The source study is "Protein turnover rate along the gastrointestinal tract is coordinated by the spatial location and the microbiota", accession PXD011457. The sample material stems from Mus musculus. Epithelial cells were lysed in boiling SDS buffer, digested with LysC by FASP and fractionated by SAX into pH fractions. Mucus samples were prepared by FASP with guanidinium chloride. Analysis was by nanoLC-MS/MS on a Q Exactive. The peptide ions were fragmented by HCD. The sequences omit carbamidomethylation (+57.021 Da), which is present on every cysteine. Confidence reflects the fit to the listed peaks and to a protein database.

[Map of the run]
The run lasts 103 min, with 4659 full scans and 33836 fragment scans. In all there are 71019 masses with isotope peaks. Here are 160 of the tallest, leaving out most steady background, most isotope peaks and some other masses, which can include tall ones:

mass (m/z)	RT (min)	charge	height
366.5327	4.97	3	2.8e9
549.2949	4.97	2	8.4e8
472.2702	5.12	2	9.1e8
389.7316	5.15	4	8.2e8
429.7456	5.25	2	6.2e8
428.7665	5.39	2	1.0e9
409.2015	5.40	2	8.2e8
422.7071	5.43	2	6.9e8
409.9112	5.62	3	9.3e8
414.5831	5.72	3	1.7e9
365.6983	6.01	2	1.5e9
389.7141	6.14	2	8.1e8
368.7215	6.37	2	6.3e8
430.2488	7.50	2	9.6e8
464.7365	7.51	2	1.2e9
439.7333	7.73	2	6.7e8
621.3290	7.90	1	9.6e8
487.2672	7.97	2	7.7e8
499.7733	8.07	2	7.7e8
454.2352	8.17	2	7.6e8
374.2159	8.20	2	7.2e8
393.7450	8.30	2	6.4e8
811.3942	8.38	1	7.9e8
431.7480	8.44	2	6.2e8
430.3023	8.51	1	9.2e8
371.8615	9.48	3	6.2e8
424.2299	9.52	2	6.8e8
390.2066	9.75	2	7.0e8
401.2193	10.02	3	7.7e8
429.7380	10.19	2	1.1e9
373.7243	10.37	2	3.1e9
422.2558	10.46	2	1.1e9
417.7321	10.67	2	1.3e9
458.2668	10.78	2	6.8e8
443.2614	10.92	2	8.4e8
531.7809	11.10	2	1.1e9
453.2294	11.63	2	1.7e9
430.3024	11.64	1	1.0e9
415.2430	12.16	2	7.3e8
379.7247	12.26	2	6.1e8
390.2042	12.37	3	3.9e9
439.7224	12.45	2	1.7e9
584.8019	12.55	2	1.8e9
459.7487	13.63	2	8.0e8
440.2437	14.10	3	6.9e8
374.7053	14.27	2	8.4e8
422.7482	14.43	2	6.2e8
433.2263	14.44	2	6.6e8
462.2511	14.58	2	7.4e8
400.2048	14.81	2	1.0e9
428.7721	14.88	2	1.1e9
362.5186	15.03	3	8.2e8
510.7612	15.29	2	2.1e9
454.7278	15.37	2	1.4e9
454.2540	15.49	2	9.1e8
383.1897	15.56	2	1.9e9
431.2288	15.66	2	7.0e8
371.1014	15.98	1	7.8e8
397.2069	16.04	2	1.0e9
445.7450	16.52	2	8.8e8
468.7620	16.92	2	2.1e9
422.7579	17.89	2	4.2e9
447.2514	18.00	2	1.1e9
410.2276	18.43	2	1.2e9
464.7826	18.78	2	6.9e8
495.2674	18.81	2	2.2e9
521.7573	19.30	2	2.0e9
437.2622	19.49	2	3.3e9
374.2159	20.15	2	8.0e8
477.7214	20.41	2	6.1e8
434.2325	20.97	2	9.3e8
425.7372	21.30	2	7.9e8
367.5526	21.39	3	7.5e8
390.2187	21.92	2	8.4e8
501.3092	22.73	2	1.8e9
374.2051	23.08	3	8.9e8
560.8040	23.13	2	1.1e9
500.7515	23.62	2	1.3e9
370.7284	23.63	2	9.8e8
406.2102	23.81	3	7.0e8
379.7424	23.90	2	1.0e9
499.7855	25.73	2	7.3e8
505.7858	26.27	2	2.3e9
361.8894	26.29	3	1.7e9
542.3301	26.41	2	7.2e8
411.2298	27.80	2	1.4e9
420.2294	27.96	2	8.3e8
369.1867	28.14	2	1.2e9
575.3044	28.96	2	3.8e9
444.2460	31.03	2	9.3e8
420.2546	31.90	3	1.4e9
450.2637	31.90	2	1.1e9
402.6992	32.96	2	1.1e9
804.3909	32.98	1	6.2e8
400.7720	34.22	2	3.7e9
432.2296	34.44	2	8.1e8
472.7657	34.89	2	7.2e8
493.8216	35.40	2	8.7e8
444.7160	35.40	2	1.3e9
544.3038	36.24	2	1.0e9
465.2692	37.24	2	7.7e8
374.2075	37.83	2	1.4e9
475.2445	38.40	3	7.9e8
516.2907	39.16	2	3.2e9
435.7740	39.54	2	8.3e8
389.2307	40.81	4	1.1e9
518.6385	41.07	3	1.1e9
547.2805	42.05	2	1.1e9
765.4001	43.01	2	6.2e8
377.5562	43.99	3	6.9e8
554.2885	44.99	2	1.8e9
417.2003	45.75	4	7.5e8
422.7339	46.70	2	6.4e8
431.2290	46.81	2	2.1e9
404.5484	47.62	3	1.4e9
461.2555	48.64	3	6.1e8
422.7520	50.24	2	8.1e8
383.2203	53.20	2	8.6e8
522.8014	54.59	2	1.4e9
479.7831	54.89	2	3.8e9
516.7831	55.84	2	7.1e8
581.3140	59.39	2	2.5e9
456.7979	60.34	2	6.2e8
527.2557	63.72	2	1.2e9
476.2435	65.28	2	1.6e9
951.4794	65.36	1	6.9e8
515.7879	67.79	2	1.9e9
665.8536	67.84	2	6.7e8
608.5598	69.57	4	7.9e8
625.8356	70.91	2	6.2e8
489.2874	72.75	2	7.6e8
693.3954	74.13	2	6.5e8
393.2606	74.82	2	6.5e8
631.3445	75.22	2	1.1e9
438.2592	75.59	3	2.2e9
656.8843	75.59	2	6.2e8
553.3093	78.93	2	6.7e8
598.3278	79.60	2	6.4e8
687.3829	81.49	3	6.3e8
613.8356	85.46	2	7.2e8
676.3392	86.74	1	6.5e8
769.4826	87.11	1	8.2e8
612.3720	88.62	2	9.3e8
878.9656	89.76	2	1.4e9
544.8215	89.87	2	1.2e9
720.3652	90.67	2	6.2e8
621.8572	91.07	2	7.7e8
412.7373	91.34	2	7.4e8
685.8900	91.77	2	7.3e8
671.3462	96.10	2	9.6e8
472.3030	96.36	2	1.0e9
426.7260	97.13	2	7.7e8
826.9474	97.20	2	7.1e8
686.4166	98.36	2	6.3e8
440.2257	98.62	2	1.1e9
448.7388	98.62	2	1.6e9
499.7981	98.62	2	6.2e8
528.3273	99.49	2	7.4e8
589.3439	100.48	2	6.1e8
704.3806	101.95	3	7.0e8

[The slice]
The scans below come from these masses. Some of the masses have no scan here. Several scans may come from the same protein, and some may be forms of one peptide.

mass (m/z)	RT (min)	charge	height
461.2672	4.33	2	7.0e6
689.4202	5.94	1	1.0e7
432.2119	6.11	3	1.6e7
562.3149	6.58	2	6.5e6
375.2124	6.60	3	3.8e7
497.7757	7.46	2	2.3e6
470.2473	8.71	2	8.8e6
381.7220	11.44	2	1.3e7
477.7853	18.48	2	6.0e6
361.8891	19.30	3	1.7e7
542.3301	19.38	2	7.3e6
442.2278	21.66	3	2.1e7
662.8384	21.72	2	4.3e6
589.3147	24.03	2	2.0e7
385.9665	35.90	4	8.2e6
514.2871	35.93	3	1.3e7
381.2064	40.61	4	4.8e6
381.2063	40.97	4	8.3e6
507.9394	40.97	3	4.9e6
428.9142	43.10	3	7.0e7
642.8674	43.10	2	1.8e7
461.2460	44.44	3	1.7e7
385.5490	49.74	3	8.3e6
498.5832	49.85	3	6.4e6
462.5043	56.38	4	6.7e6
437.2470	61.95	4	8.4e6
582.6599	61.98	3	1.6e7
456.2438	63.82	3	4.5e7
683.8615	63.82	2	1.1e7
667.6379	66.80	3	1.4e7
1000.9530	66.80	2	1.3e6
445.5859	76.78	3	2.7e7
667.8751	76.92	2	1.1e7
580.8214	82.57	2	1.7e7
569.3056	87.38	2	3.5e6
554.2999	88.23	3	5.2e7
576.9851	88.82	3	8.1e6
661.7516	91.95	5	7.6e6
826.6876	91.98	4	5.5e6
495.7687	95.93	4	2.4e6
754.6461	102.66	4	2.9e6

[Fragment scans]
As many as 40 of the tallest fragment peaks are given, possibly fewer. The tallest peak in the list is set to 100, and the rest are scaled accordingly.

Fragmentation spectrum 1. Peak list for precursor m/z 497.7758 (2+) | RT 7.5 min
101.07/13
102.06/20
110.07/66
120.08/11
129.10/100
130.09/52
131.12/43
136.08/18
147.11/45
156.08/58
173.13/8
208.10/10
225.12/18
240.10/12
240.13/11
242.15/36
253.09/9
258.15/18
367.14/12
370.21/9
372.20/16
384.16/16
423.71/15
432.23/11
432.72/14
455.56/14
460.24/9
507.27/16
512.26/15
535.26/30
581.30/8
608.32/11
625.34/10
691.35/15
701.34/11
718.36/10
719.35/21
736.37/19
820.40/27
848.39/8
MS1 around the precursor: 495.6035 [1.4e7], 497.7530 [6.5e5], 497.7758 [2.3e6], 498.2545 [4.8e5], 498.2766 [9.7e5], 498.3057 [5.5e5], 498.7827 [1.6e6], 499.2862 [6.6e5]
Explained peaks: 156.08 (y1), 384.16 (y3), 512.26 (y4), 625.34 (y5), 242.15 (b2), 370.21 (b3), 253.09 (y2-NH3), 367.14 (y3-NH3), 608.32 (y5-NH3), 736.37 (y6-NH3), 432.72 (y7-NH3(2+)), 225.12 (b2-NH3), 101.07 (imm Q), 110.07 (imm H)
Top hit: IQQLKNNH (very strong, 99%)
Source protein: ATPase inhibitor, mitochondrial (Atp5if1, O35143)

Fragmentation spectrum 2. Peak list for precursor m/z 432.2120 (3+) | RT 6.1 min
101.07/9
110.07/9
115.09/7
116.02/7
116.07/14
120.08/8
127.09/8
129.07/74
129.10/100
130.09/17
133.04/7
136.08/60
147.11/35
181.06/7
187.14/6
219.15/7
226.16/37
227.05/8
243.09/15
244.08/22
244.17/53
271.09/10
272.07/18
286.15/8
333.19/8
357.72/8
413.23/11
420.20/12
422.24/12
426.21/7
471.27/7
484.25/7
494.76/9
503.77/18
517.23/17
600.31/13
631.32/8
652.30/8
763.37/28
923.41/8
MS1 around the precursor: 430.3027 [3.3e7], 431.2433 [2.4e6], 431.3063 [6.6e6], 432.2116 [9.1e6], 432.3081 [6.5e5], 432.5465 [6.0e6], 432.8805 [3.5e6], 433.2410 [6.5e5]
Explained peaks: 147.11 (y1), 244.17 (y2), 357.72 (y6(2+)), 422.24 (y7(2+)), 503.77 (y8(2+)), 129.10 (y1-H2O), 130.09 (y1-NH3), 226.16 (y2-H2O), 413.23 (y7-H2O(2+)), 494.76 (y8-H2O(2+)), 271.09 (b2-H2O), 272.07 (b2-NH3), 517.23 (b8-H2O(2+)), 101.07 (a1), 426.21 (parent-H2O(3+)), 471.27 (internal RGEK), 133.04 (imm C(cam)), 136.08 (imm Y)
Top hit: QCYERGEKPK (very strong, 99%)
Source protein: Cytoplasmic dynein 1 heavy chain 1 (Dync1h1, Q9JHU4)

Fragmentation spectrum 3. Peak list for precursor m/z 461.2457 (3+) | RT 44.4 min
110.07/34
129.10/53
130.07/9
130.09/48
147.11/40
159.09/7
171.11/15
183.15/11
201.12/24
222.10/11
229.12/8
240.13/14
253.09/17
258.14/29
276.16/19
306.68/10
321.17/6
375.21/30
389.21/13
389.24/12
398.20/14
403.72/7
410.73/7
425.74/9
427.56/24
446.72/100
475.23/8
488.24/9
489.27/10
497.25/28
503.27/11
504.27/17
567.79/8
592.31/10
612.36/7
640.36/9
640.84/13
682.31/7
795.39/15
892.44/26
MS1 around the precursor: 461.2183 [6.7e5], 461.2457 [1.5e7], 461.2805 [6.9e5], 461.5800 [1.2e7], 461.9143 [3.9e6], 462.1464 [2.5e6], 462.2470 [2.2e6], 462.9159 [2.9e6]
Explained peaks: 147.11 (y1), 276.16 (y2), 389.24 (y3), 504.27 (y4), 321.17 (y5(2+)), 592.31 (y9(2+)), 640.84 (y10(2+)), 427.56 (y10(3+)), 497.25 (b8(2+)), 129.10 (y1-H2O), 130.09 (y1-NH3), 258.14 (y2-H2O), 488.24 (b8-H2O(2+)), 171.11 (a2), 640.36 (internal PIRSW), 110.07 (imm H), 159.09 (imm W)
Top hit: TPIRSWHDIEK (very strong, 99%)
Source protein: Protein transport protein Sec23B (Sec23b, Q9D662) (or a close relative)

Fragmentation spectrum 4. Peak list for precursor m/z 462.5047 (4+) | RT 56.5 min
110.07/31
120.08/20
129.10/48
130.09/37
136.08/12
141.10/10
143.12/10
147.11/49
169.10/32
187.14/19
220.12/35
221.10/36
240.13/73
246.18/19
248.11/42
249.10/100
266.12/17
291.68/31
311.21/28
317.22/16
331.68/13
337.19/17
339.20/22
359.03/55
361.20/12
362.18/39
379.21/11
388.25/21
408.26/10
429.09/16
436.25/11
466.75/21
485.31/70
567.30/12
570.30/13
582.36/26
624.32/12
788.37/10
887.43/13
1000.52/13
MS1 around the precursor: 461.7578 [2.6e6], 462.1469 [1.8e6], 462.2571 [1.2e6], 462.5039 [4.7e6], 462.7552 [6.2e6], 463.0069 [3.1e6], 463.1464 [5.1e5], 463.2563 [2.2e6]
Explained peaks: 147.11 (y1), 246.18 (y2), 317.22 (y3), 388.25 (y4), 485.31 (y5), 582.36 (y6), 291.68 (y6(2+)), 266.12 (b2), 379.21 (b3), 129.10 (y1-H2O), 130.09 (y1-NH3), 248.11 (b2-H2O), 249.10 (b2-NH3), 361.20 (b3-H2O), 362.18 (b3-NH3), 466.75 (b8-NH3(2+)), 567.30 (b10-H2O(2+)), 624.32 (b11-H2O(2+)), 141.10 (internal PA-CO), 169.10 (internal PA), 240.13 (internal PAA), 337.19 (internal PPAA), 339.20 (internal PAAV), 436.25 (internal PPAAV), 110.07 (imm H)
Top hit: QHLVEVRSMANPPAAVK (very strong, 99%)
Source protein: Cytoplasmic dynein 1 heavy chain 1 (Dync1h1, Q9JHU4)

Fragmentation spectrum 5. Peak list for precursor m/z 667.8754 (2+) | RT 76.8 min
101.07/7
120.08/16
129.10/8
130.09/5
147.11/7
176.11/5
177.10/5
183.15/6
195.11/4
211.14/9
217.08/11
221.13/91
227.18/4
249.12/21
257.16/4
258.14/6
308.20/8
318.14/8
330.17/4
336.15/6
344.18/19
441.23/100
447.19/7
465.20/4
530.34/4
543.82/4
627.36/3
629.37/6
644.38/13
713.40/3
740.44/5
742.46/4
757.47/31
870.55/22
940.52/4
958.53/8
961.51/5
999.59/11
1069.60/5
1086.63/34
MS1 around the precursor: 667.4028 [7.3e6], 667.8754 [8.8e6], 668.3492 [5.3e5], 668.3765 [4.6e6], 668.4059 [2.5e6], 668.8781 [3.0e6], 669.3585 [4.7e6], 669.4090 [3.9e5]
Explained peaks: 147.11 (y1), 530.34 (y4), 644.38 (y5), 757.47 (y6), 870.55 (y7), 999.59 (y8), 1086.63 (y9), 543.82 (y9(2+)), 249.12 (b2), 336.15 (b3), 465.20 (b4), 961.51 (b8), 129.10 (y1-H2O), 130.09 (y1-NH3), 257.16 (y2-H2O), 258.14 (y2-NH3), 627.36 (y5-NH3), 740.44 (y6-NH3), 1069.60 (y9-NH3), 318.14 (b3-H2O), 447.19 (b4-H2O), 221.13 (a2), 217.08 (internal SE), 227.18 (internal IL), 330.17 (internal SEI), 101.07 (imm Q), 120.08 (imm F)
Top hit: TFSEILNRVQK (very strong, 99%)
Source protein: Cytoplasmic dynein 1 heavy chain 1 (Dync1h1, Q9JHU4)

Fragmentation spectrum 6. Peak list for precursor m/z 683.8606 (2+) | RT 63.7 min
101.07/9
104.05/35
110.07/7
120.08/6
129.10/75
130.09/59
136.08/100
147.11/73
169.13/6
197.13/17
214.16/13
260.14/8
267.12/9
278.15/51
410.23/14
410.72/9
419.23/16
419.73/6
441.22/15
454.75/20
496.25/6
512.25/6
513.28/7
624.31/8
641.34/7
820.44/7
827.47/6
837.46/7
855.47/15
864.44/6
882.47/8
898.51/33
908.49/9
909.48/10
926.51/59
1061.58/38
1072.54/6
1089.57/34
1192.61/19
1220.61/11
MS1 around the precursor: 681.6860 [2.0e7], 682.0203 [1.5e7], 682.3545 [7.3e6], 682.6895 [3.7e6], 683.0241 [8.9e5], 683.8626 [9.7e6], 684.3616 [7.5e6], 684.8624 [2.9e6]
Explained peaks: 147.11 (y1), 278.15 (y2), 441.22 (y3), 512.25 (y4), 513.28 (b4), 641.34 (b5), 855.47 (b7), 926.51 (b8), 1089.57 (b9), 1220.61 (b10), 129.10 (y1-H2O), 130.09 (y1-NH3), 260.14 (y2-H2O), 496.25 (b4-NH3), 624.31 (b5-NH3), 837.46 (b7-H2O), 419.23 (b7-H2O(2+)), 419.73 (b7-NH3(2+)), 908.49 (b8-H2O), 909.48 (b8-NH3), 454.75 (b8-H2O(2+)), 1072.54 (b9-NH3), 101.07 (a1), 214.16 (a2), 827.47 (a7), 898.51 (a8), 1061.58 (a9), 1192.61 (a10), 104.05 (imm M), 136.08 (imm Y)
Top hit: QIDRQLTAYMK (very strong, 99%)
Source protein: Cytoplasmic dynein 1 heavy chain 1 (Dync1h1, Q9JHU4)

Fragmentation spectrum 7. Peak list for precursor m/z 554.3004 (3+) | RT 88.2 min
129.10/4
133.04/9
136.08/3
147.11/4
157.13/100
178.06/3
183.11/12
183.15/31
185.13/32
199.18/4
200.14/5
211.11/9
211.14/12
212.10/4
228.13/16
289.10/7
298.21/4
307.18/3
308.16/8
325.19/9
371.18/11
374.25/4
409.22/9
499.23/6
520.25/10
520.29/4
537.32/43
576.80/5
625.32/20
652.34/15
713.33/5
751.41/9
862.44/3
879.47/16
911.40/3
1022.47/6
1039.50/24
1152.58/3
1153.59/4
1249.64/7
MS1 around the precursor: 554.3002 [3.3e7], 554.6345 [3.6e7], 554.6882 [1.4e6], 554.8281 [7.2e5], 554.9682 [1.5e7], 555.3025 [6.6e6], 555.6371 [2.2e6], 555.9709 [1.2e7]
Explained peaks: 147.11 (y1), 374.25 (y3), 537.32 (y4), 652.34 (y5), 751.41 (y6), 879.47 (y7), 1039.50 (y8), 520.25 (y8(2+)), 1152.58 (y9), 576.80 (y9(2+)), 1249.64 (y10), 625.32 (y10(2+)), 185.13 (b2), 298.21 (b3), 129.10 (y1-H2O), 200.14 (y2-H2O), 520.29 (y4-NH3), 862.44 (y7-NH3), 1022.47 (y8-NH3), 157.13 (a2), 183.15 (internal PL-CO), 211.14 (internal PL), 212.10 (internal NP), 228.13 (internal LN), 289.10 (internal CQ), 325.19 (internal LNP), 371.18 (internal PLC), 499.23 (internal PLCQ), 713.33 (internal PLCQVD), 133.04 (imm C(cam)), 136.08 (imm Y), 1153.59 (y9 13C)
Top hit: AILNPLCQVDYRAK (very strong, 99%)
Source protein: Protein transport protein Sec23B (Sec23b, Q9D662)

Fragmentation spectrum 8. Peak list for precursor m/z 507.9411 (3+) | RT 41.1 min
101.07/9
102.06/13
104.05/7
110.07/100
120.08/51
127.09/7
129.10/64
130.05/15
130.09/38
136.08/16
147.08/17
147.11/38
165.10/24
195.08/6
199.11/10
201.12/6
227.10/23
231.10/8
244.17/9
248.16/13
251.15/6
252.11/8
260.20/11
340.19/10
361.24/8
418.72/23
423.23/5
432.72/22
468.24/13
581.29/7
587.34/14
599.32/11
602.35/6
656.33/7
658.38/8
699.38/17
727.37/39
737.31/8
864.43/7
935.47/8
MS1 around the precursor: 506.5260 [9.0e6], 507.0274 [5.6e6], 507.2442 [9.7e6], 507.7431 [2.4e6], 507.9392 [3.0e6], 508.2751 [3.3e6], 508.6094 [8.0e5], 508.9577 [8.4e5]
Explained peaks: 147.11 (y1), 248.16 (y2), 361.24 (y3), 587.34 (y5), 658.38 (y6), 599.32 (b5), 656.33 (b6), 727.37 (b7), 864.43 (b8), 432.72 (b8(2+)), 935.47 (b9), 468.24 (b9(2+)), 581.29 (b11(2+)), 129.10 (y1-H2O), 130.09 (y1-NH3), 699.38 (a7), 199.11 (internal PE-CO), 227.10 (internal PE), 340.19 (internal PEL), 102.06 (imm E), 110.07 (imm H)
Top hit: VDRLDGAHAPELTK (very strong, 99%)
Source protein: Glutaredoxin-3 (Glrx3, Q9CQM9)

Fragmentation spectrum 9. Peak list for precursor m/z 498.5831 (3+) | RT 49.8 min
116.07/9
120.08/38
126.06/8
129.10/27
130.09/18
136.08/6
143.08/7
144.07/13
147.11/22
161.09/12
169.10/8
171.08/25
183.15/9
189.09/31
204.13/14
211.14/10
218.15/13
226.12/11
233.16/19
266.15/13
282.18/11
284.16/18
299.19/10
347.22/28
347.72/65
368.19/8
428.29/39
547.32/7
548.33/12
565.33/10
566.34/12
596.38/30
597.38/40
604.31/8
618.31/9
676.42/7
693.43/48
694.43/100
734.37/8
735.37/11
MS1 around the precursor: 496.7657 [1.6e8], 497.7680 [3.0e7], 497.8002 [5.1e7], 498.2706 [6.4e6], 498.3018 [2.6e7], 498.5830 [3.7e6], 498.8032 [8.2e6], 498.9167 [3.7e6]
Explained peaks: 147.11 (y1), 204.13 (y2), 129.10 (y1-H2O), 130.09 (y1-NH3), 189.09 (a2), 120.08 (imm F)
Top hit: DTGAGSIREAGGAFGK (weak, 60%)
Source protein: ATPase inhibitor, mitochondrial (Atp5if1, O35143), if the peptide is right

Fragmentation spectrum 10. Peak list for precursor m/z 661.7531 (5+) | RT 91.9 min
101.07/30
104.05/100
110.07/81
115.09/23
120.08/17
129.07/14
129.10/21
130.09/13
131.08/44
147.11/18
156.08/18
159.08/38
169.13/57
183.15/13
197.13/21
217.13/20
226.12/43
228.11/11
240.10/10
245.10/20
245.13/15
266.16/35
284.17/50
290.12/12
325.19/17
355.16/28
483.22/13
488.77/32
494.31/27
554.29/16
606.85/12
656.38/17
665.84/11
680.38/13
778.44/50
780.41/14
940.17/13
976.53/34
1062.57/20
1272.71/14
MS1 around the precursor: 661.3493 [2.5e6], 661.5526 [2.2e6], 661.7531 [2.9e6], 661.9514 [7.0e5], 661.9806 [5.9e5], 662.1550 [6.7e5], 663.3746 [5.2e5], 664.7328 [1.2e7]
Explained peaks: 147.11 (y1), 284.17 (y2), 494.31 (y4), 606.85 (y10(2+)), 656.38 (y11(2+)), 778.44 (y13(2+)), 159.08 (b2), 290.12 (b3), 129.10 (y1-H2O), 130.09 (y1-NH3), 266.16 (y2-H2O), 131.08 (a2), 169.13 (internal PV-CO), 197.13 (internal PV), 217.13 (internal PF-CO), 226.12 (internal QP), 245.13 (internal PF), 325.19 (internal PVQ), 355.16 (internal PQE), 483.22 (internal QPQE), 680.38 (internal PVQQAR), 101.07 (imm Q), 104.05 (imm M), 110.07 (imm H), 120.08 (imm F)
Top hit: SAMPVQQARPAQPQEQPFVSSRFLQPIHK selected as M+2 (strong, 90%)
Source protein: Protein transport protein Sec23B (Sec23b, Q9D662)

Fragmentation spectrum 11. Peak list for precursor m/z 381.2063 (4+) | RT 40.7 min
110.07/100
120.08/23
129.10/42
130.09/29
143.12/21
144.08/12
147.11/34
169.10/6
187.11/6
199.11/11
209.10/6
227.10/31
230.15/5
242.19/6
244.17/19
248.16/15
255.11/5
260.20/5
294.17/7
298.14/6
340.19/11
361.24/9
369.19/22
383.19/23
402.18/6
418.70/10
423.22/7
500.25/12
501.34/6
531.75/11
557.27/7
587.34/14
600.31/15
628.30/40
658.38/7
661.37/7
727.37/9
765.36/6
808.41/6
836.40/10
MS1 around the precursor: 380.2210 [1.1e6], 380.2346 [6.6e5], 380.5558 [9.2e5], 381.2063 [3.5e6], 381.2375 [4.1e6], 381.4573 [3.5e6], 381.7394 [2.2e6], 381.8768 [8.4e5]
The same neutral mass as scan 8, at another charge and at about the same time. Shared peaks include scan 8's b7, y1, y2, y3, y5 and y6.
Explained peaks: 147.11 (y1), 248.16 (y2), 361.24 (y3), 587.34 (y5), 294.17 (y5(2+)), 658.38 (y6), 727.37 (b7), 129.10 (y1-H2O), 130.09 (y1-NH3), 230.15 (y2-H2O), 187.11 (a2), 298.14 (internal APE), 340.19 (internal PEL), 500.25 (internal DRLD), 110.07 (imm H)
Top hit: VDRLDGAHAPELTK (strong, 90%)
Source protein: Glutaredoxin-3 (Glrx3, Q9CQM9)

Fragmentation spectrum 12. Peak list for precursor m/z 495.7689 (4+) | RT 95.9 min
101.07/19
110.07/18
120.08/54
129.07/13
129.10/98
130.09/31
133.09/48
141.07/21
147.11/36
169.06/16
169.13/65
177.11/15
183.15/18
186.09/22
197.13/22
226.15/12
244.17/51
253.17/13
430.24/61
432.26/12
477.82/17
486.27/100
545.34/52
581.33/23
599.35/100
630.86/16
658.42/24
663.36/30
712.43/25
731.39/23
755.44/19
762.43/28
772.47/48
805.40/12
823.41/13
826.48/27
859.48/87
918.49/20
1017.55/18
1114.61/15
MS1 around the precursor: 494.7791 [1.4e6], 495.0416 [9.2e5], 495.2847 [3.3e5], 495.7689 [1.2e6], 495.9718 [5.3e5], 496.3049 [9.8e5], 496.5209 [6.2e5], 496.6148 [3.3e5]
Explained peaks: 147.11 (y1), 663.36 (y5), 762.43 (y6), 859.48 (y7), 430.24 (y7(2+)), 186.09 (b2), 129.10 (y1-H2O), 130.09 (y1-NH3), 169.06 (b2-NH3), 120.08 (imm F)
Top hit: ANMLRTFSSIPVSRICK (strong, 90%)
Source protein: Cytoplasmic dynein 1 heavy chain 1 (Dync1h1, Q9JHU4)
Probable co-eluting peptide: LRTDLLNIIREK [z=3] - 432.26 (y3), 486.27 (b4), 545.34 (y4), 599.35 (b5), 658.42 (y5), 712.43 (b6), 772.47 (y6), 826.48 (b7)

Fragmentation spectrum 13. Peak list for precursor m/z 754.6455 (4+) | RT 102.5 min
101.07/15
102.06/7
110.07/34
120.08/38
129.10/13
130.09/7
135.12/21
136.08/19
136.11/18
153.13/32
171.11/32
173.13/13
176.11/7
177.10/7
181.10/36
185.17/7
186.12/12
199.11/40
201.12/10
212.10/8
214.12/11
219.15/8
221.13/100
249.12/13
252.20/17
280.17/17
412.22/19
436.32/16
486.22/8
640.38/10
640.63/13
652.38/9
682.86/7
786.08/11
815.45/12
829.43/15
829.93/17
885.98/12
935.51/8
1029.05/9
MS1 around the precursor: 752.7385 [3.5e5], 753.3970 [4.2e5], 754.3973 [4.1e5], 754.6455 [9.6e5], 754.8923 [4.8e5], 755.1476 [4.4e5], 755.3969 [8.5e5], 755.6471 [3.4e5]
Explained peaks: -
Top hit: no reliable match

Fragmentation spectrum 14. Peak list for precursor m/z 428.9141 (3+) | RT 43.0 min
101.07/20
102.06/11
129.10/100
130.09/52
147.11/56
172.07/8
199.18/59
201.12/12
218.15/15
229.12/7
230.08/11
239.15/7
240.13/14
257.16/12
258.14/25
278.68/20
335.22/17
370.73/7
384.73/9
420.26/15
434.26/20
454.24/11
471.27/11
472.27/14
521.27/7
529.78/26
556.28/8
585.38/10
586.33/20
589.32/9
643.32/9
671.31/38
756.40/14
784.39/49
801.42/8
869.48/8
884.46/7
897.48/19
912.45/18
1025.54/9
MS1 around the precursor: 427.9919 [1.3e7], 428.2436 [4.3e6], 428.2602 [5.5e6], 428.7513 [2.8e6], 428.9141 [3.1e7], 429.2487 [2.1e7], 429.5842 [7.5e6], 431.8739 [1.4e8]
Explained peaks: 147.11 (y1), 472.27 (y8(2+)), 529.78 (y9(2+)), 586.33 (y10(2+)), 897.48 (b8), 129.10 (y1-H2O), 130.09 (y1-NH3), 257.16 (y2-H2O), 258.14 (y2-NH3), 521.27 (y9-NH3(2+)), 199.18 (a2), 869.48 (a8), 101.07 (imm Q), 102.06 (imm E)
Top hit: IIDNVRGELQK (very strong, 99%)
Source protein: Cytoplasmic dynein 1 heavy chain 1 (Dync1h1, Q9JHU4)

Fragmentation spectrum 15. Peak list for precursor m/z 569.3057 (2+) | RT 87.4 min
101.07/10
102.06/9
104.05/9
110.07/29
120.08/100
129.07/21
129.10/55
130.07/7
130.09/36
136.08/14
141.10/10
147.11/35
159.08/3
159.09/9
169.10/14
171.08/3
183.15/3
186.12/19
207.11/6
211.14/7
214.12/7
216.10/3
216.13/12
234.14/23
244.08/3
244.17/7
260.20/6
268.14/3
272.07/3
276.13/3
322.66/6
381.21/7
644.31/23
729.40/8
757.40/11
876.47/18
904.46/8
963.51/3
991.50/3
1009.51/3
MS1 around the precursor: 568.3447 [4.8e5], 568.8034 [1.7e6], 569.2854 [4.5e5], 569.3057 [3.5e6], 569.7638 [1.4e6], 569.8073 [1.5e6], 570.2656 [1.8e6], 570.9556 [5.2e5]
Explained peaks: 147.11 (y1), 234.14 (y2), 381.21 (y3), 644.31 (b5), 322.66 (b5(2+)), 757.40 (b6), 904.46 (b7), 991.50 (b8), 129.10 (y1-H2O), 130.09 (y1-NH3), 216.13 (y2-H2O), 729.40 (a6), 876.47 (a7), 963.51 (a8), 276.13 (internal FQ), 101.07 (imm Q), 120.08 (imm F)
Top hit: [-17.0265]-QTFQRIFSK (strong, 95%)
Source protein: Protein transport protein Sec23B (Sec23b, Q9D662)

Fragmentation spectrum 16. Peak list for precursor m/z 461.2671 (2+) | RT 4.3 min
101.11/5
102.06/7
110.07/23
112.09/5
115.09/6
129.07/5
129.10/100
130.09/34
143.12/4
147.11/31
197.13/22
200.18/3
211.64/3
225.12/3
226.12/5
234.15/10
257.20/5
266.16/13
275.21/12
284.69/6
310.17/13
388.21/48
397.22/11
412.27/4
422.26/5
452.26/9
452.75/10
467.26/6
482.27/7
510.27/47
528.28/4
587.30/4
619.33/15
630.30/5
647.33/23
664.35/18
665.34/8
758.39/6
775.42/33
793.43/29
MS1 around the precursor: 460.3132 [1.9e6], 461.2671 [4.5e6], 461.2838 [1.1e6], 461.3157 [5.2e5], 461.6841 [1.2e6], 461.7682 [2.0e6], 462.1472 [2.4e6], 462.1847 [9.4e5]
Explained peaks: 147.11 (y1), 275.21 (y2), 412.27 (y3), 284.69 (y4(2+)), 225.12 (b2), 510.27 (b4), 647.33 (b5), 775.42 (b6), 388.21 (b6(2+)), 129.10 (y1-H2O), 130.09 (y1-NH3), 257.20 (y2-H2O), 630.30 (b5-NH3), 758.39 (b6-NH3), 197.13 (a2), 482.27 (a4), 619.33 (a5), 452.26 (parent-H2O(2+)), 452.75 (parent-NH3(2+)), 266.16 (internal HK), 422.26 (internal RHK), 101.11 (imm K), 102.06 (imm E), 110.07 (imm H), 112.09 (imm R-NH3)
Top hit: [-17.0265]-QIERHKK (weak, 50%) / [-17.0265]-QLERHKK (weak, 50%)
Source protein: ATPase inhibitor, mitochondrial (Atp5if1, O35143) (or a close relative)

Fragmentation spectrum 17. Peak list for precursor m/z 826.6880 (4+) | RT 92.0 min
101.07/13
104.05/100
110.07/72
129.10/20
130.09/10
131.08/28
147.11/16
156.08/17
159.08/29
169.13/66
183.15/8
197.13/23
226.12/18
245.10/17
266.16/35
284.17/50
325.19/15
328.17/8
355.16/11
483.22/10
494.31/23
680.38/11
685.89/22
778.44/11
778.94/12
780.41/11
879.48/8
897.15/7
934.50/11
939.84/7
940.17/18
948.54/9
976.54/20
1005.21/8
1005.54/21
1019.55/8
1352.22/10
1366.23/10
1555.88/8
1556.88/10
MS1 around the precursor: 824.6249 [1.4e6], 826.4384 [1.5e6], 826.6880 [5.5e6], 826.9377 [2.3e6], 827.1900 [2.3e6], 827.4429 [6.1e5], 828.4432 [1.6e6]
Explained peaks: 147.11 (y1), 284.17 (y2), 494.31 (y4), 1555.88 (y13), 778.44 (y13(2+)), 1019.55 (y17(2+)), 897.15 (y23(3+)), 939.84 (y24(3+)), 1005.21 (y26(3+)), 159.08 (b2), 129.10 (y1-H2O), 130.09 (y1-NH3), 266.16 (y2-H2O), 131.08 (a2), 169.13 (internal PV-CO), 197.13 (internal PV), 226.12 (internal QP), 325.19 (internal PVQ), 328.17 (internal MPV), 355.16 (internal PQE), 483.22 (internal QPQE), 680.38 (internal PVQQAR), 101.07 (imm Q), 104.05 (imm M), 110.07 (imm H), 778.94 (y13(2+) 13C), 940.17 (y24(3+) 13C), 1005.54 (y26(3+) 13C), 1556.88 (y13 13C)
Top hit: SAMPVQQARPAQPQEQPFVSSRFLQPIHK selected as M+1 (strong, 90%)
Source protein: Protein transport protein Sec23B (Sec23b, Q9D662)

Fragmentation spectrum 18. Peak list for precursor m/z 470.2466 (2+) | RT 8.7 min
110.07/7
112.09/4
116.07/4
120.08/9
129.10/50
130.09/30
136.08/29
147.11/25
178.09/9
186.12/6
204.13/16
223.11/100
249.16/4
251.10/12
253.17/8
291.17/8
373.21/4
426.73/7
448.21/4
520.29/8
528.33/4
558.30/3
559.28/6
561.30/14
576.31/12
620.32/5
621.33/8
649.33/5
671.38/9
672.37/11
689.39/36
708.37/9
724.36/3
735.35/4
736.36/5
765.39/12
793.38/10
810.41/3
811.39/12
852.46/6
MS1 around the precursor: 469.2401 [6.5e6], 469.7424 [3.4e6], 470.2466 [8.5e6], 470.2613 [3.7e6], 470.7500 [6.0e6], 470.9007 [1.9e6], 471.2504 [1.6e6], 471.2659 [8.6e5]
Explained peaks: 147.11 (y1), 204.13 (y2), 291.17 (y3), 576.31 (y5), 689.39 (y6), 852.46 (y7), 426.73 (y7(2+)), 251.10 (b2), 520.29 (b4), 649.33 (b5), 736.36 (b6), 793.38 (b7), 129.10 (y1-H2O), 130.09 (y1-NH3), 186.12 (y2-H2O), 558.30 (y5-H2O), 559.28 (y5-NH3), 671.38 (y6-H2O), 672.37 (y6-NH3), 223.11 (a2), 621.33 (a5), 708.37 (a6), 765.39 (a7), 112.09 (imm R-NH3), 136.08 (imm Y)
Top hit: SYIRESGK (very strong, 99%)
Source protein: Cytoplasmic dynein 1 heavy chain 1 (Dync1h1, Q9JHU4)

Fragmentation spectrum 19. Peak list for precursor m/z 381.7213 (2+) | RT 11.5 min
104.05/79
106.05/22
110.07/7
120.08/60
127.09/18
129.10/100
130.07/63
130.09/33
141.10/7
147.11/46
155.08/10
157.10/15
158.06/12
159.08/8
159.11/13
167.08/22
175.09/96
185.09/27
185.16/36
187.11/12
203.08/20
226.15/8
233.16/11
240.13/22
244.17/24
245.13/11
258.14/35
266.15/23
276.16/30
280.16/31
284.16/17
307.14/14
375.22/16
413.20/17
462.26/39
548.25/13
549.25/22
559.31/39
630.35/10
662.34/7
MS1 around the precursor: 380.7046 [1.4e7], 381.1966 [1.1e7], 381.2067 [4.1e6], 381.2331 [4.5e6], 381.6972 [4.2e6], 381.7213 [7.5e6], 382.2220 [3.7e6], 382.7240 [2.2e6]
Explained peaks: -
Top hit: unknown

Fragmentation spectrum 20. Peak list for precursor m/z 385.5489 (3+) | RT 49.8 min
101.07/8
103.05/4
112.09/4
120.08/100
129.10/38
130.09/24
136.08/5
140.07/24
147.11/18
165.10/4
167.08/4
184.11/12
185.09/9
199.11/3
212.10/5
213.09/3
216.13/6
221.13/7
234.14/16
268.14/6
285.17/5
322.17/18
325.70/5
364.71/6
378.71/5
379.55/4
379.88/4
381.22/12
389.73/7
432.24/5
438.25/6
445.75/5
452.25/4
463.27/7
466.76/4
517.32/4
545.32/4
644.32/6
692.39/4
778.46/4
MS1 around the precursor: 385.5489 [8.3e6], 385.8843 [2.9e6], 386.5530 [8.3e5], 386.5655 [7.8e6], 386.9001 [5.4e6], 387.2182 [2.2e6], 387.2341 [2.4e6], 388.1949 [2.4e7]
Compared with scan 15, the neutral mass is about 17.03 Da heavier. The peaks in common include that scan's y1, y2 and y3.
Explained peaks: 147.11 (y1), 234.14 (y2), 381.22 (y3), 325.70 (y5(2+)), 778.46 (y6), 389.73 (y6(2+)), 463.27 (y7(2+)), 129.10 (y1-H2O), 130.09 (y1-NH3), 216.13 (y2-H2O), 212.10 (b2-H2O), 213.09 (b2-NH3), 644.32 (b5-NH3), 322.17 (b5-H2O(2+)), 378.71 (b6-H2O(2+)), 452.25 (b7-H2O(2+)), 101.07 (a1), 379.55 (parent-H2O(3+)), 285.17 (internal QR), 432.24 (internal FQR), 545.32 (internal FQRI), 112.09 (imm R-NH3), 120.08 (imm F), 379.88 (parent-H2O(3+) 13C)
Top hit: QTFQRIFSK (very strong, 99%)
Source protein: Protein transport protein Sec23B (Sec23b, Q9D662)

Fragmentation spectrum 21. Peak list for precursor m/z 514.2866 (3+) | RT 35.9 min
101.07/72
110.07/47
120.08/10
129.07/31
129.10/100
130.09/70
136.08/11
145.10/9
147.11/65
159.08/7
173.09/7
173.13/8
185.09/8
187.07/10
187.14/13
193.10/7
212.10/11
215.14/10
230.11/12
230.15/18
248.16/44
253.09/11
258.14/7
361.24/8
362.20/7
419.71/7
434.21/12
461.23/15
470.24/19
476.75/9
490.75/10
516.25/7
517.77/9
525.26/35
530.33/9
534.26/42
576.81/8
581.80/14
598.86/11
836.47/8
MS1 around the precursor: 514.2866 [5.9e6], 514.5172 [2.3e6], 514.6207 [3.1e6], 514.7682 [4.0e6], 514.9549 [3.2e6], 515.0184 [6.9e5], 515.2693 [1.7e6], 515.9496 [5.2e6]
Explained peaks: 147.11 (y1), 248.16 (y2), 361.24 (y3), 530.33 (y9(2+)), 598.86 (y10(2+)), 129.07 (b2), 230.11 (b3), 434.21 (b8(2+)), 490.75 (b9(2+)), 534.26 (b10(2+)), 129.10 (y1-H2O), 130.09 (y1-NH3), 230.15 (y2-H2O), 212.10 (b3-H2O), 525.26 (b10-H2O(2+)), 581.80 (b11-H2O(2+)), 101.07 (a2), 145.10 (internal AT-CO), 173.09 (internal AT), 187.14 (internal IT-CO), 215.14 (internal IT), 253.09 (internal DH), 110.07 (imm H)
Top hit: GATDHTQRLSIITK (very strong, 99%)
Source protein: Cytoplasmic dynein 1 heavy chain 1 (Dync1h1, Q9JHU4)

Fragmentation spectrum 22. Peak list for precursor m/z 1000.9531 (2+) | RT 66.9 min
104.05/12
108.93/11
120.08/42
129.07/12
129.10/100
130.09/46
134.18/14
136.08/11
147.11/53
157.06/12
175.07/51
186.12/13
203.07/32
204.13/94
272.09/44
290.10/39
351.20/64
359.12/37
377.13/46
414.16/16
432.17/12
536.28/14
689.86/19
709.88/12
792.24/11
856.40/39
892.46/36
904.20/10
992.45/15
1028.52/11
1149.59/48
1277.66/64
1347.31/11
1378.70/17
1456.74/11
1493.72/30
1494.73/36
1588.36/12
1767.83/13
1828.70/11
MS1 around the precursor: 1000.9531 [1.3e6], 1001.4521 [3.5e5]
Explained peaks: 147.11 (y1), 204.13 (y2), 351.20 (y3), 536.28 (y6), 892.46 (y9), 1149.59 (y12), 1277.66 (y14), 1378.70 (y15), 689.86 (y15(2+)), 1493.72 (y16), 856.40 (y18(2+)), 175.07 (b2), 290.10 (b3), 377.13 (b4), 129.10 (y1-H2O), 130.09 (y1-NH3), 186.12 (y2-H2O), 157.06 (b2-H2O), 272.09 (b3-H2O), 359.12 (b4-H2O), 129.07 (internal GA), 203.07 (internal SD), 104.05 (imm M), 120.08 (imm F), 1494.73 (y16 13C)
Top hit: SSDSMDTGAGSIREAGGAFGK (very strong, 99%)
Source protein: ATPase inhibitor, mitochondrial (Atp5if1, O35143)

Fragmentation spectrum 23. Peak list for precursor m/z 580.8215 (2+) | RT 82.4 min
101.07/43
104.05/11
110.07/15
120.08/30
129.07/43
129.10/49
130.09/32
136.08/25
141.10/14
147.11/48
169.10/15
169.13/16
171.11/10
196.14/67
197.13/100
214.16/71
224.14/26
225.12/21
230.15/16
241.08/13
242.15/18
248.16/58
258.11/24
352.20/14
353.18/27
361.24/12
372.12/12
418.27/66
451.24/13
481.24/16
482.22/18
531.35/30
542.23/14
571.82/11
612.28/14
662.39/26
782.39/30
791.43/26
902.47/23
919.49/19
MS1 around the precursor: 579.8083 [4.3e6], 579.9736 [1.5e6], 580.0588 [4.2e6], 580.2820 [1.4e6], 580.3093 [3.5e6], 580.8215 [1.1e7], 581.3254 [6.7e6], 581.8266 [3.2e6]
Explained peaks: 147.11 (y1), 248.16 (y2), 361.24 (y3), 418.27 (y4), 531.35 (y5), 662.39 (y6), 791.43 (y7), 919.49 (y8), 242.15 (b2), 129.10 (y1-H2O), 130.09 (y1-NH3), 230.15 (y2-H2O), 902.47 (y8-NH3), 451.24 (y8-H2O(2+)), 224.14 (b2-H2O), 225.12 (b2-NH3), 352.20 (b3-H2O), 353.18 (b3-NH3), 481.24 (b4-H2O), 482.22 (b4-NH3), 612.28 (b5-H2O), 782.39 (b7-H2O), 101.07 (a1), 214.16 (a2), 571.82 (parent-H2O(2+)), 171.11 (internal LG), 258.11 (internal QE), 104.05 (imm M)
Top hit: QIQEMLGLTK (very strong, 99%)
Source protein: Protein transport protein Sec23B (Sec23b, Q9D662)

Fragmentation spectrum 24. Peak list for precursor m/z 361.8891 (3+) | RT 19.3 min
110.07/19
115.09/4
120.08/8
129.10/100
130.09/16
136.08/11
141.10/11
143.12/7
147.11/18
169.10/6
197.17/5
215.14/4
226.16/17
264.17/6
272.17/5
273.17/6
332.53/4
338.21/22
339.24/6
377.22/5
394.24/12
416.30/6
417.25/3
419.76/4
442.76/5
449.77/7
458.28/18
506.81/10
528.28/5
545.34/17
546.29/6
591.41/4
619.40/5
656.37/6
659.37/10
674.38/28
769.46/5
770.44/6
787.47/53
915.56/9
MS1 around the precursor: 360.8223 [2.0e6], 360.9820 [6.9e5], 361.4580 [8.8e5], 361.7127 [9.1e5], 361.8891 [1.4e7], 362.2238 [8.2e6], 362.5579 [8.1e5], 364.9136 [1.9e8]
Explained peaks: 147.11 (y1), 416.30 (y3), 545.34 (y4), 273.17 (y4(2+)), 674.38 (y5), 787.47 (y6), 394.24 (y6(2+)), 915.56 (y7), 458.28 (y7(2+)), 506.81 (y8(2+)), 338.21 (y8(3+)), 169.10 (b2), 129.10 (y1-H2O), 130.09 (y1-NH3), 264.17 (y4-H2O(2+)), 656.37 (y5-H2O), 769.46 (y6-H2O), 770.44 (y6-NH3), 449.77 (y7-NH3(2+)), 141.10 (a2), 226.16 (internal PK), 339.24 (internal PKL), 528.28 (internal LEER)
Top hit: APKLEERLK (very strong, 99%)
Source protein: Glutaredoxin-3 (Glrx3, Q9CQM9)

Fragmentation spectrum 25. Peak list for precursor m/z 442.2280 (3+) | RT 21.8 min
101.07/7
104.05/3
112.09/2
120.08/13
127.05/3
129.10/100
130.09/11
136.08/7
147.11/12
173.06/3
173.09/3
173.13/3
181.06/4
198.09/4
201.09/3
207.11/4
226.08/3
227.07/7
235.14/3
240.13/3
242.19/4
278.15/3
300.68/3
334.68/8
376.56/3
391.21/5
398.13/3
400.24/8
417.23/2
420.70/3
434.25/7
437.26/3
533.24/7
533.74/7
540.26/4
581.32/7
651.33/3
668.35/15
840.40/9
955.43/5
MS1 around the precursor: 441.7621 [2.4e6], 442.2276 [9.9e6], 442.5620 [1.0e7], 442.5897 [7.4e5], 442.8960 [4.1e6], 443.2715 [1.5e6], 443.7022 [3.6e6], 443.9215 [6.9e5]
Explained peaks: 147.11 (y1), 278.15 (y2), 434.25 (y3), 581.32 (y4), 668.35 (y5), 334.68 (y5(2+)), 840.40 (y7), 420.70 (y7(2+)), 955.43 (y8), 242.19 (b2), 129.10 (y1-H2O), 130.09 (y1-NH3), 417.23 (y3-NH3), 651.33 (y5-NH3), 533.24 (y9-H2O(2+)), 533.74 (y9-NH3(2+)), 391.21 (internal SFR), 101.07 (imm Q), 104.05 (imm M), 112.09 (imm R-NH3), 120.08 (imm F)
Top hit: LKQDGDSFRMK (very strong, 99%)
Source protein: Cytoplasmic dynein 1 heavy chain 1 (Dync1h1, Q9JHU4)

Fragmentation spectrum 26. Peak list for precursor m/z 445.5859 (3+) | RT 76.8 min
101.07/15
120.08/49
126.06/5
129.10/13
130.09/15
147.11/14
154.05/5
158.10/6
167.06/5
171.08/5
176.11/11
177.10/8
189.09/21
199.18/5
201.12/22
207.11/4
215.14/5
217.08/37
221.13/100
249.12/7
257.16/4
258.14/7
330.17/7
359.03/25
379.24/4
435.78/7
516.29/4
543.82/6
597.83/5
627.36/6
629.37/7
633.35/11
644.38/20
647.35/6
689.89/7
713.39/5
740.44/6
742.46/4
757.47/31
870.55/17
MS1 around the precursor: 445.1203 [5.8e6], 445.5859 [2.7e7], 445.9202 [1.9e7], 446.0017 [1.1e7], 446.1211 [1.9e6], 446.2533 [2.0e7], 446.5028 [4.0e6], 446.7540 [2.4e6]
The same neutral mass as scan 5, at another charge and at about the same time. The peaks in common include scan 5's b2, y1, y5, y6, y7 and y9(2+).
Explained peaks: 147.11 (y1), 644.38 (y5), 757.47 (y6), 379.24 (y6(2+)), 870.55 (y7), 435.78 (y7(2+)), 543.82 (y9(2+)), 249.12 (b2), 129.10 (y1-H2O), 130.09 (y1-NH3), 258.14 (y2-NH3), 257.16 (y4-NH3(2+)), 627.36 (y5-NH3), 740.44 (y6-NH3), 221.13 (a2), 189.09 (internal SE-CO), 217.08 (internal SE), 330.17 (internal SEI), 101.07 (imm Q), 120.08 (imm F)
Top hit: TFSEILNRVQK (very strong, 99%)
Source protein: Cytoplasmic dynein 1 heavy chain 1 (Dync1h1, Q9JHU4)

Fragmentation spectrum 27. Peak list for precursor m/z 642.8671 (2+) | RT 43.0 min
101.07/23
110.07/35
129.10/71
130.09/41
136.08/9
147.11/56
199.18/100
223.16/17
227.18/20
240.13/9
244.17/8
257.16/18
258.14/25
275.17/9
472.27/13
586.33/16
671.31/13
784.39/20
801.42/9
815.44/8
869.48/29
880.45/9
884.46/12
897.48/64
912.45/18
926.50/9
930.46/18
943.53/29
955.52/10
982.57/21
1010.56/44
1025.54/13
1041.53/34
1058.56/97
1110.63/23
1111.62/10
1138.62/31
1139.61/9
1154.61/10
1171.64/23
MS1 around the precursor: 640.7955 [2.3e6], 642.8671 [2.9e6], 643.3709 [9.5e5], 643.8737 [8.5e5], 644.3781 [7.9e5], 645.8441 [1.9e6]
Same neutral mass as scan 14, at another charge and at about the same time. Shared peaks include that scan's b8, y1, y8(2+) and y10(2+).
Explained peaks: 147.11 (y1), 275.17 (y2), 943.53 (y8), 472.27 (y8(2+)), 1058.56 (y9), 1171.64 (y10), 586.33 (y10(2+)), 227.18 (b2), 897.48 (b8), 1010.56 (b9), 1138.62 (b10), 129.10 (y1-H2O), 130.09 (y1-NH3), 257.16 (y2-H2O), 258.14 (y2-NH3), 926.50 (y8-NH3), 1041.53 (y9-NH3), 1154.61 (y10-NH3), 880.45 (b8-NH3), 199.18 (a2), 869.48 (a8), 982.57 (a9), 1110.63 (a10), 101.07 (imm Q)
Top hit: IIDNVRGELQK (very strong, 99%)
Source protein: Cytoplasmic dynein 1 heavy chain 1 (Dync1h1, Q9JHU4)

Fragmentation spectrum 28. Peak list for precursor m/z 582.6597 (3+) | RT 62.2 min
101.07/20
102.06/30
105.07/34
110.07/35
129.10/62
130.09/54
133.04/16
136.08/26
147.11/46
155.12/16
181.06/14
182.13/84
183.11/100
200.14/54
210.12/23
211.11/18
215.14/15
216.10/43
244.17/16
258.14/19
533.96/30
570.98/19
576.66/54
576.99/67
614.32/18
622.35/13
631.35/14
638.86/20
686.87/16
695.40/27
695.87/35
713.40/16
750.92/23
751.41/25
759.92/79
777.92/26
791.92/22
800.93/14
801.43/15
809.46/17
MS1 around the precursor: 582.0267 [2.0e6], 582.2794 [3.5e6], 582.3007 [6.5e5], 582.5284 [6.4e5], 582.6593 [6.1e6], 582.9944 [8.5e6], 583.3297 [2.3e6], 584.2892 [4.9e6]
Explained peaks: 147.11 (y1), 638.86 (y10(2+)), 695.40 (y11(2+)), 759.92 (y12(2+)), 809.46 (y13(2+)), 129.10 (y1-H2O), 130.09 (y1-NH3), 258.14 (y2-H2O), 750.92 (y12-H2O(2+)), 751.41 (y12-NH3(2+)), 210.12 (b2-H2O), 211.11 (b2-NH3), 614.32 (b10-NH3(2+)), 791.92 (b13-NH3(2+)), 101.07 (a1), 200.14 (a2), 576.66 (parent-H2O(3+)), 576.99 (parent-NH3(3+)), 102.06 (imm E), 136.08 (imm Y)
Top hit: QVELYRNGQRLLEK (strong, 90%)
Source protein: Cytoplasmic dynein 1 heavy chain 1 (Dync1h1, Q9JHU4)

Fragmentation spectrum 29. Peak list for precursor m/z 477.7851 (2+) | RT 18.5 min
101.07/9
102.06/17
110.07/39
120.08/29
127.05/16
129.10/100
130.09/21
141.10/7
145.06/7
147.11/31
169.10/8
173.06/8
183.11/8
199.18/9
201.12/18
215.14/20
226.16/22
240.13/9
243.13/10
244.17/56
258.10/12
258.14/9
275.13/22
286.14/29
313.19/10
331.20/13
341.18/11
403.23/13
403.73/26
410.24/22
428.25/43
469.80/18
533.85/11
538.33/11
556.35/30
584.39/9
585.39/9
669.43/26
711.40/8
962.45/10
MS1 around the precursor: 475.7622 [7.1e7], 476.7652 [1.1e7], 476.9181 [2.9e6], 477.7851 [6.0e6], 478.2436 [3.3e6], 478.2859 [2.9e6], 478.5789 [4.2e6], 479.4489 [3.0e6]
Explained peaks: 147.11 (y1), 244.17 (y2), 331.20 (y3), 428.25 (y4), 556.35 (y5), 669.43 (y6), 173.06 (b2), 286.14 (b3), 711.40 (b7), 129.10 (y1-H2O), 130.09 (y1-NH3), 226.16 (y2-H2O), 313.19 (y3-H2O), 410.24 (y4-H2O), 538.33 (y5-H2O), 145.06 (a2), 258.14 (a3)
Top hit: GDLLKPSPK (very strong, 99%)
Source protein: E3 ubiquitin-protein ligase RNF213 (Rnf213, E9Q555)

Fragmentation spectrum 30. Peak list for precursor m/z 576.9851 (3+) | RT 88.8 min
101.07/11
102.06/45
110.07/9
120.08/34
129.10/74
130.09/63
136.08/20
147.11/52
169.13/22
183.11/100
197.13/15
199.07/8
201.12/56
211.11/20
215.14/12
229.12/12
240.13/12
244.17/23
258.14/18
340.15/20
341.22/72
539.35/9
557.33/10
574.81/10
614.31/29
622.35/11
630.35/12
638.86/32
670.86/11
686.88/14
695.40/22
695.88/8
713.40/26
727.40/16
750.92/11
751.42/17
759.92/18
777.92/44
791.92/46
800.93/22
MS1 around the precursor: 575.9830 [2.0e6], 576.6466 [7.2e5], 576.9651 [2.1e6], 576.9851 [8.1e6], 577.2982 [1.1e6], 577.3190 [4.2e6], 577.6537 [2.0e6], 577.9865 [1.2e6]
Against scan 28, this peptide measures about 17.02 Da lighter. The peaks in common include scan 28's y1, y10(2+), y11(2+) and y12(2+).
Explained peaks: 147.11 (y1), 557.33 (y9(2+)), 638.86 (y10(2+)), 695.40 (y11(2+)), 759.92 (y12(2+)), 211.11 (b2), 340.15 (b3), 614.31 (b10(2+)), 670.86 (b11(2+)), 727.40 (b12(2+)), 791.92 (b13(2+)), 129.10 (y1-H2O), 130.09 (y1-NH3), 258.14 (y2-H2O), 630.35 (y10-NH3(2+)), 750.92 (y12-H2O(2+)), 751.42 (y12-NH3(2+)), 183.11 (a2), 201.12 (internal VE-CO), 229.12 (internal VE), 101.07 (imm Q), 102.06 (imm E), 136.08 (imm Y)
Top hit: [-17.0265]-QVELYRNGQRLLEK (very strong, 99%)
Source protein: Cytoplasmic dynein 1 heavy chain 1 (Dync1h1, Q9JHU4)

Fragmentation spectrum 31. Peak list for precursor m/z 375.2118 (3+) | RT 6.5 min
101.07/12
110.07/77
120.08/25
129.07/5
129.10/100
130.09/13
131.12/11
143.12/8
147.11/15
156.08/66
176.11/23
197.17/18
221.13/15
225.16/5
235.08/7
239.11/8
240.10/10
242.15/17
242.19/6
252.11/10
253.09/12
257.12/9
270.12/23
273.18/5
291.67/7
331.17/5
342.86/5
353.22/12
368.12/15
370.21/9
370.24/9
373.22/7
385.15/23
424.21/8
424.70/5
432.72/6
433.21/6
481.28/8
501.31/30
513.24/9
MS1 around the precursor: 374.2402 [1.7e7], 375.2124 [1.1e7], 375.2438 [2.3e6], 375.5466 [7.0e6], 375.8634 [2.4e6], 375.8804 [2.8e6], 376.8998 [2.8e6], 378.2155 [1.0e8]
Explained peaks: 156.08 (y1), 270.12 (y2), 385.15 (y3), 513.24 (y4), 257.12 (y4(2+)), 242.19 (b2), 370.24 (b3), 252.11 (y2-H2O), 253.09 (y2-NH3), 368.12 (y3-NH3), 433.21 (y7-NH3(2+)), 225.16 (b2-NH3), 353.22 (b3-NH3), 481.28 (b4-NH3), 242.15 (internal IQ), 370.21 (internal IQQ), 101.07 (imm Q), 110.07 (imm H)
Top hit: KIQQLKN[+0.9840]NH (very strong, 98%)
Source protein: ATPase inhibitor, mitochondrial (Atp5if1, O35143)

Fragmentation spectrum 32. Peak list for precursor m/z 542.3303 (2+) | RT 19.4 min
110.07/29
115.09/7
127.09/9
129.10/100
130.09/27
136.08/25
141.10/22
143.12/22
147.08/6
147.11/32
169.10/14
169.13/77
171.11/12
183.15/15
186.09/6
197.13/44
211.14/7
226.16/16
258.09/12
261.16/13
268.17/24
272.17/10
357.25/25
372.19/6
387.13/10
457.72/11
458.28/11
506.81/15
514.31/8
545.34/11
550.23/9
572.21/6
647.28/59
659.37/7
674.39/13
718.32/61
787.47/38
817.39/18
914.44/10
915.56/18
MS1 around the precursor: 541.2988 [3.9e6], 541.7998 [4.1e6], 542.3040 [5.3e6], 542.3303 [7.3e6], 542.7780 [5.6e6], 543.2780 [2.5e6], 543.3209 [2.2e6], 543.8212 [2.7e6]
Same neutral mass as scan 24, in a different charge state and at about the same time. Shared peaks include that scan's b2, y1, y4, y5, y6, y7, y7(2+) and y8(2+).
Explained peaks: 147.11 (y1), 545.34 (y4), 674.39 (y5), 787.47 (y6), 915.56 (y7), 458.28 (y7(2+)), 506.81 (y8(2+)), 169.10 (b2), 129.10 (y1-H2O), 130.09 (y1-NH3), 197.13 (b4-NH3(2+)), 261.16 (b5-H2O(2+)), 141.10 (a2)
Top hit: APKLEERLK (very strong, 99%)
Source protein: Glutaredoxin-3 (Glrx3, Q9CQM9)
Probable co-eluting peptide: VAPVAPCENK [z=2] - 171.11 (b2), 268.17 (b3), 550.23 (y4), 647.28 (y5), 718.32 (y6), 817.39 (y7), 914.44 (y8)

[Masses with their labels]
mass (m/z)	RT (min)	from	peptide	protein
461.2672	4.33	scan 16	[-17.0265]-QIERHKK (I or L uncertain)	Atp5if1 (or a close relative)
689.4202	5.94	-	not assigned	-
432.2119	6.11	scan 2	QCYERGEKPK	Dync1h1
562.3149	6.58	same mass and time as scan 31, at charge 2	KIQQLKN[+0.9840]NH	Atp5if1
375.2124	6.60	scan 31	KIQQLKN[+0.9840]NH	Atp5if1
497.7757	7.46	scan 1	IQQLKNNH	Atp5if1
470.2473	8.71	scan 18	SYIRESGK	Dync1h1
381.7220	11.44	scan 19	not assigned	-
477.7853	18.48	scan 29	GDLLKPSPK	Rnf213
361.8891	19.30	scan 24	APKLEERLK	Glrx3
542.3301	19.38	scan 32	APKLEERLK	Glrx3
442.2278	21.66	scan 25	LKQDGDSFRMK	Dync1h1
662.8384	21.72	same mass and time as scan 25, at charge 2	LKQDGDSFRMK	Dync1h1
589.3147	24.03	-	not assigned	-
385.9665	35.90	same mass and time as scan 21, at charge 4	GATDHTQRLSIITK	Dync1h1
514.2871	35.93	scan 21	GATDHTQRLSIITK	Dync1h1
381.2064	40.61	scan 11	VDRLDGAHAPELTK	Glrx3
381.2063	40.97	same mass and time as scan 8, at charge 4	VDRLDGAHAPELTK	Glrx3
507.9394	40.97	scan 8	VDRLDGAHAPELTK	Glrx3
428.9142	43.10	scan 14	IIDNVRGELQK	Dync1h1
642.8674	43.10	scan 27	IIDNVRGELQK	Dync1h1
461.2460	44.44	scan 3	TPIRSWHDIEK	Sec23b (or a close relative)
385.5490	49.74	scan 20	QTFQRIFSK	Sec23b
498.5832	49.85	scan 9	DTGAGSIREAGGAFGK (uncertain)	Atp5if1, if the peptide is right
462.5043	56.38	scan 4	QHLVEVRSMANPPAAVK	Dync1h1
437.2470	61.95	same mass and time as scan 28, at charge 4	QVELYRNGQRLLEK	Dync1h1
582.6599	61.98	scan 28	QVELYRNGQRLLEK	Dync1h1
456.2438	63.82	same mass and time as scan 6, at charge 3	QIDRQLTAYMK	Dync1h1
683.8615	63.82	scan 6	QIDRQLTAYMK	Dync1h1
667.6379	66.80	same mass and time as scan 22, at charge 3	SSDSMDTGAGSIREAGGAFGK	Atp5if1
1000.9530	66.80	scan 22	SSDSMDTGAGSIREAGGAFGK	Atp5if1
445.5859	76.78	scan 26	TFSEILNRVQK	Dync1h1
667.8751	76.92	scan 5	TFSEILNRVQK	Dync1h1
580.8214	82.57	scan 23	QIQEMLGLTK	Sec23b
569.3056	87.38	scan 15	[-17.0265]-QTFQRIFSK	Sec23b
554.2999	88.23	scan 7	AILNPLCQVDYRAK	Sec23b
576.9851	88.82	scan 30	[-17.0265]-QVELYRNGQRLLEK	Dync1h1
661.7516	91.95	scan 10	SAMPVQQARPAQPQEQPFVSSRFLQPIHK selected as M+2	Sec23b
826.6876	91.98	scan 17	SAMPVQQARPAQPQEQPFVSSRFLQPIHK selected as M+1	Sec23b
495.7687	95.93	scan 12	ANMLRTFSSIPVSRICK	Dync1h1
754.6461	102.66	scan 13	not assigned	-

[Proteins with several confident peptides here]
- Scans 1, 16, 22 and 31: 4 peptides of ATPase inhibitor, mitochondrial (Atp5if1, O35143). These scans cover residues 29-49 and 91-106 of its 106 residues. 1 of the peptides could also come from a close relative. Scan 9 may belong here too.
- Scans 2, 4, 5, 6, 12, 14, 18, 21, 25, 26, 27, 28 and 30: 10 peptides of Cytoplasmic dynein 1 heavy chain 1 (Dync1h1, Q9JHU4). These scans cover residues 161-168, 217-226, 651-661, 680-690, 871-881, 1184-1197, 2285-2295, 3300-3316, 3846-3859 and 4153-4169 of its 4644 residues.
- Scans 3, 7, 10, 15, 17, 20 and 23: 5 peptides of Protein transport protein Sec23B (Sec23b, Q9D662). These scans cover residues 68-81, 199-237, 310-320 and 386-394 of its 767 residues. 1 of the peptides could also come from a close relative.
- Scans 8, 11, 24 and 32: 2 peptides of Glutaredoxin-3 (Glrx3, Q9CQM9). These scans cover residues 99-112 and 234-242 of its 337 residues.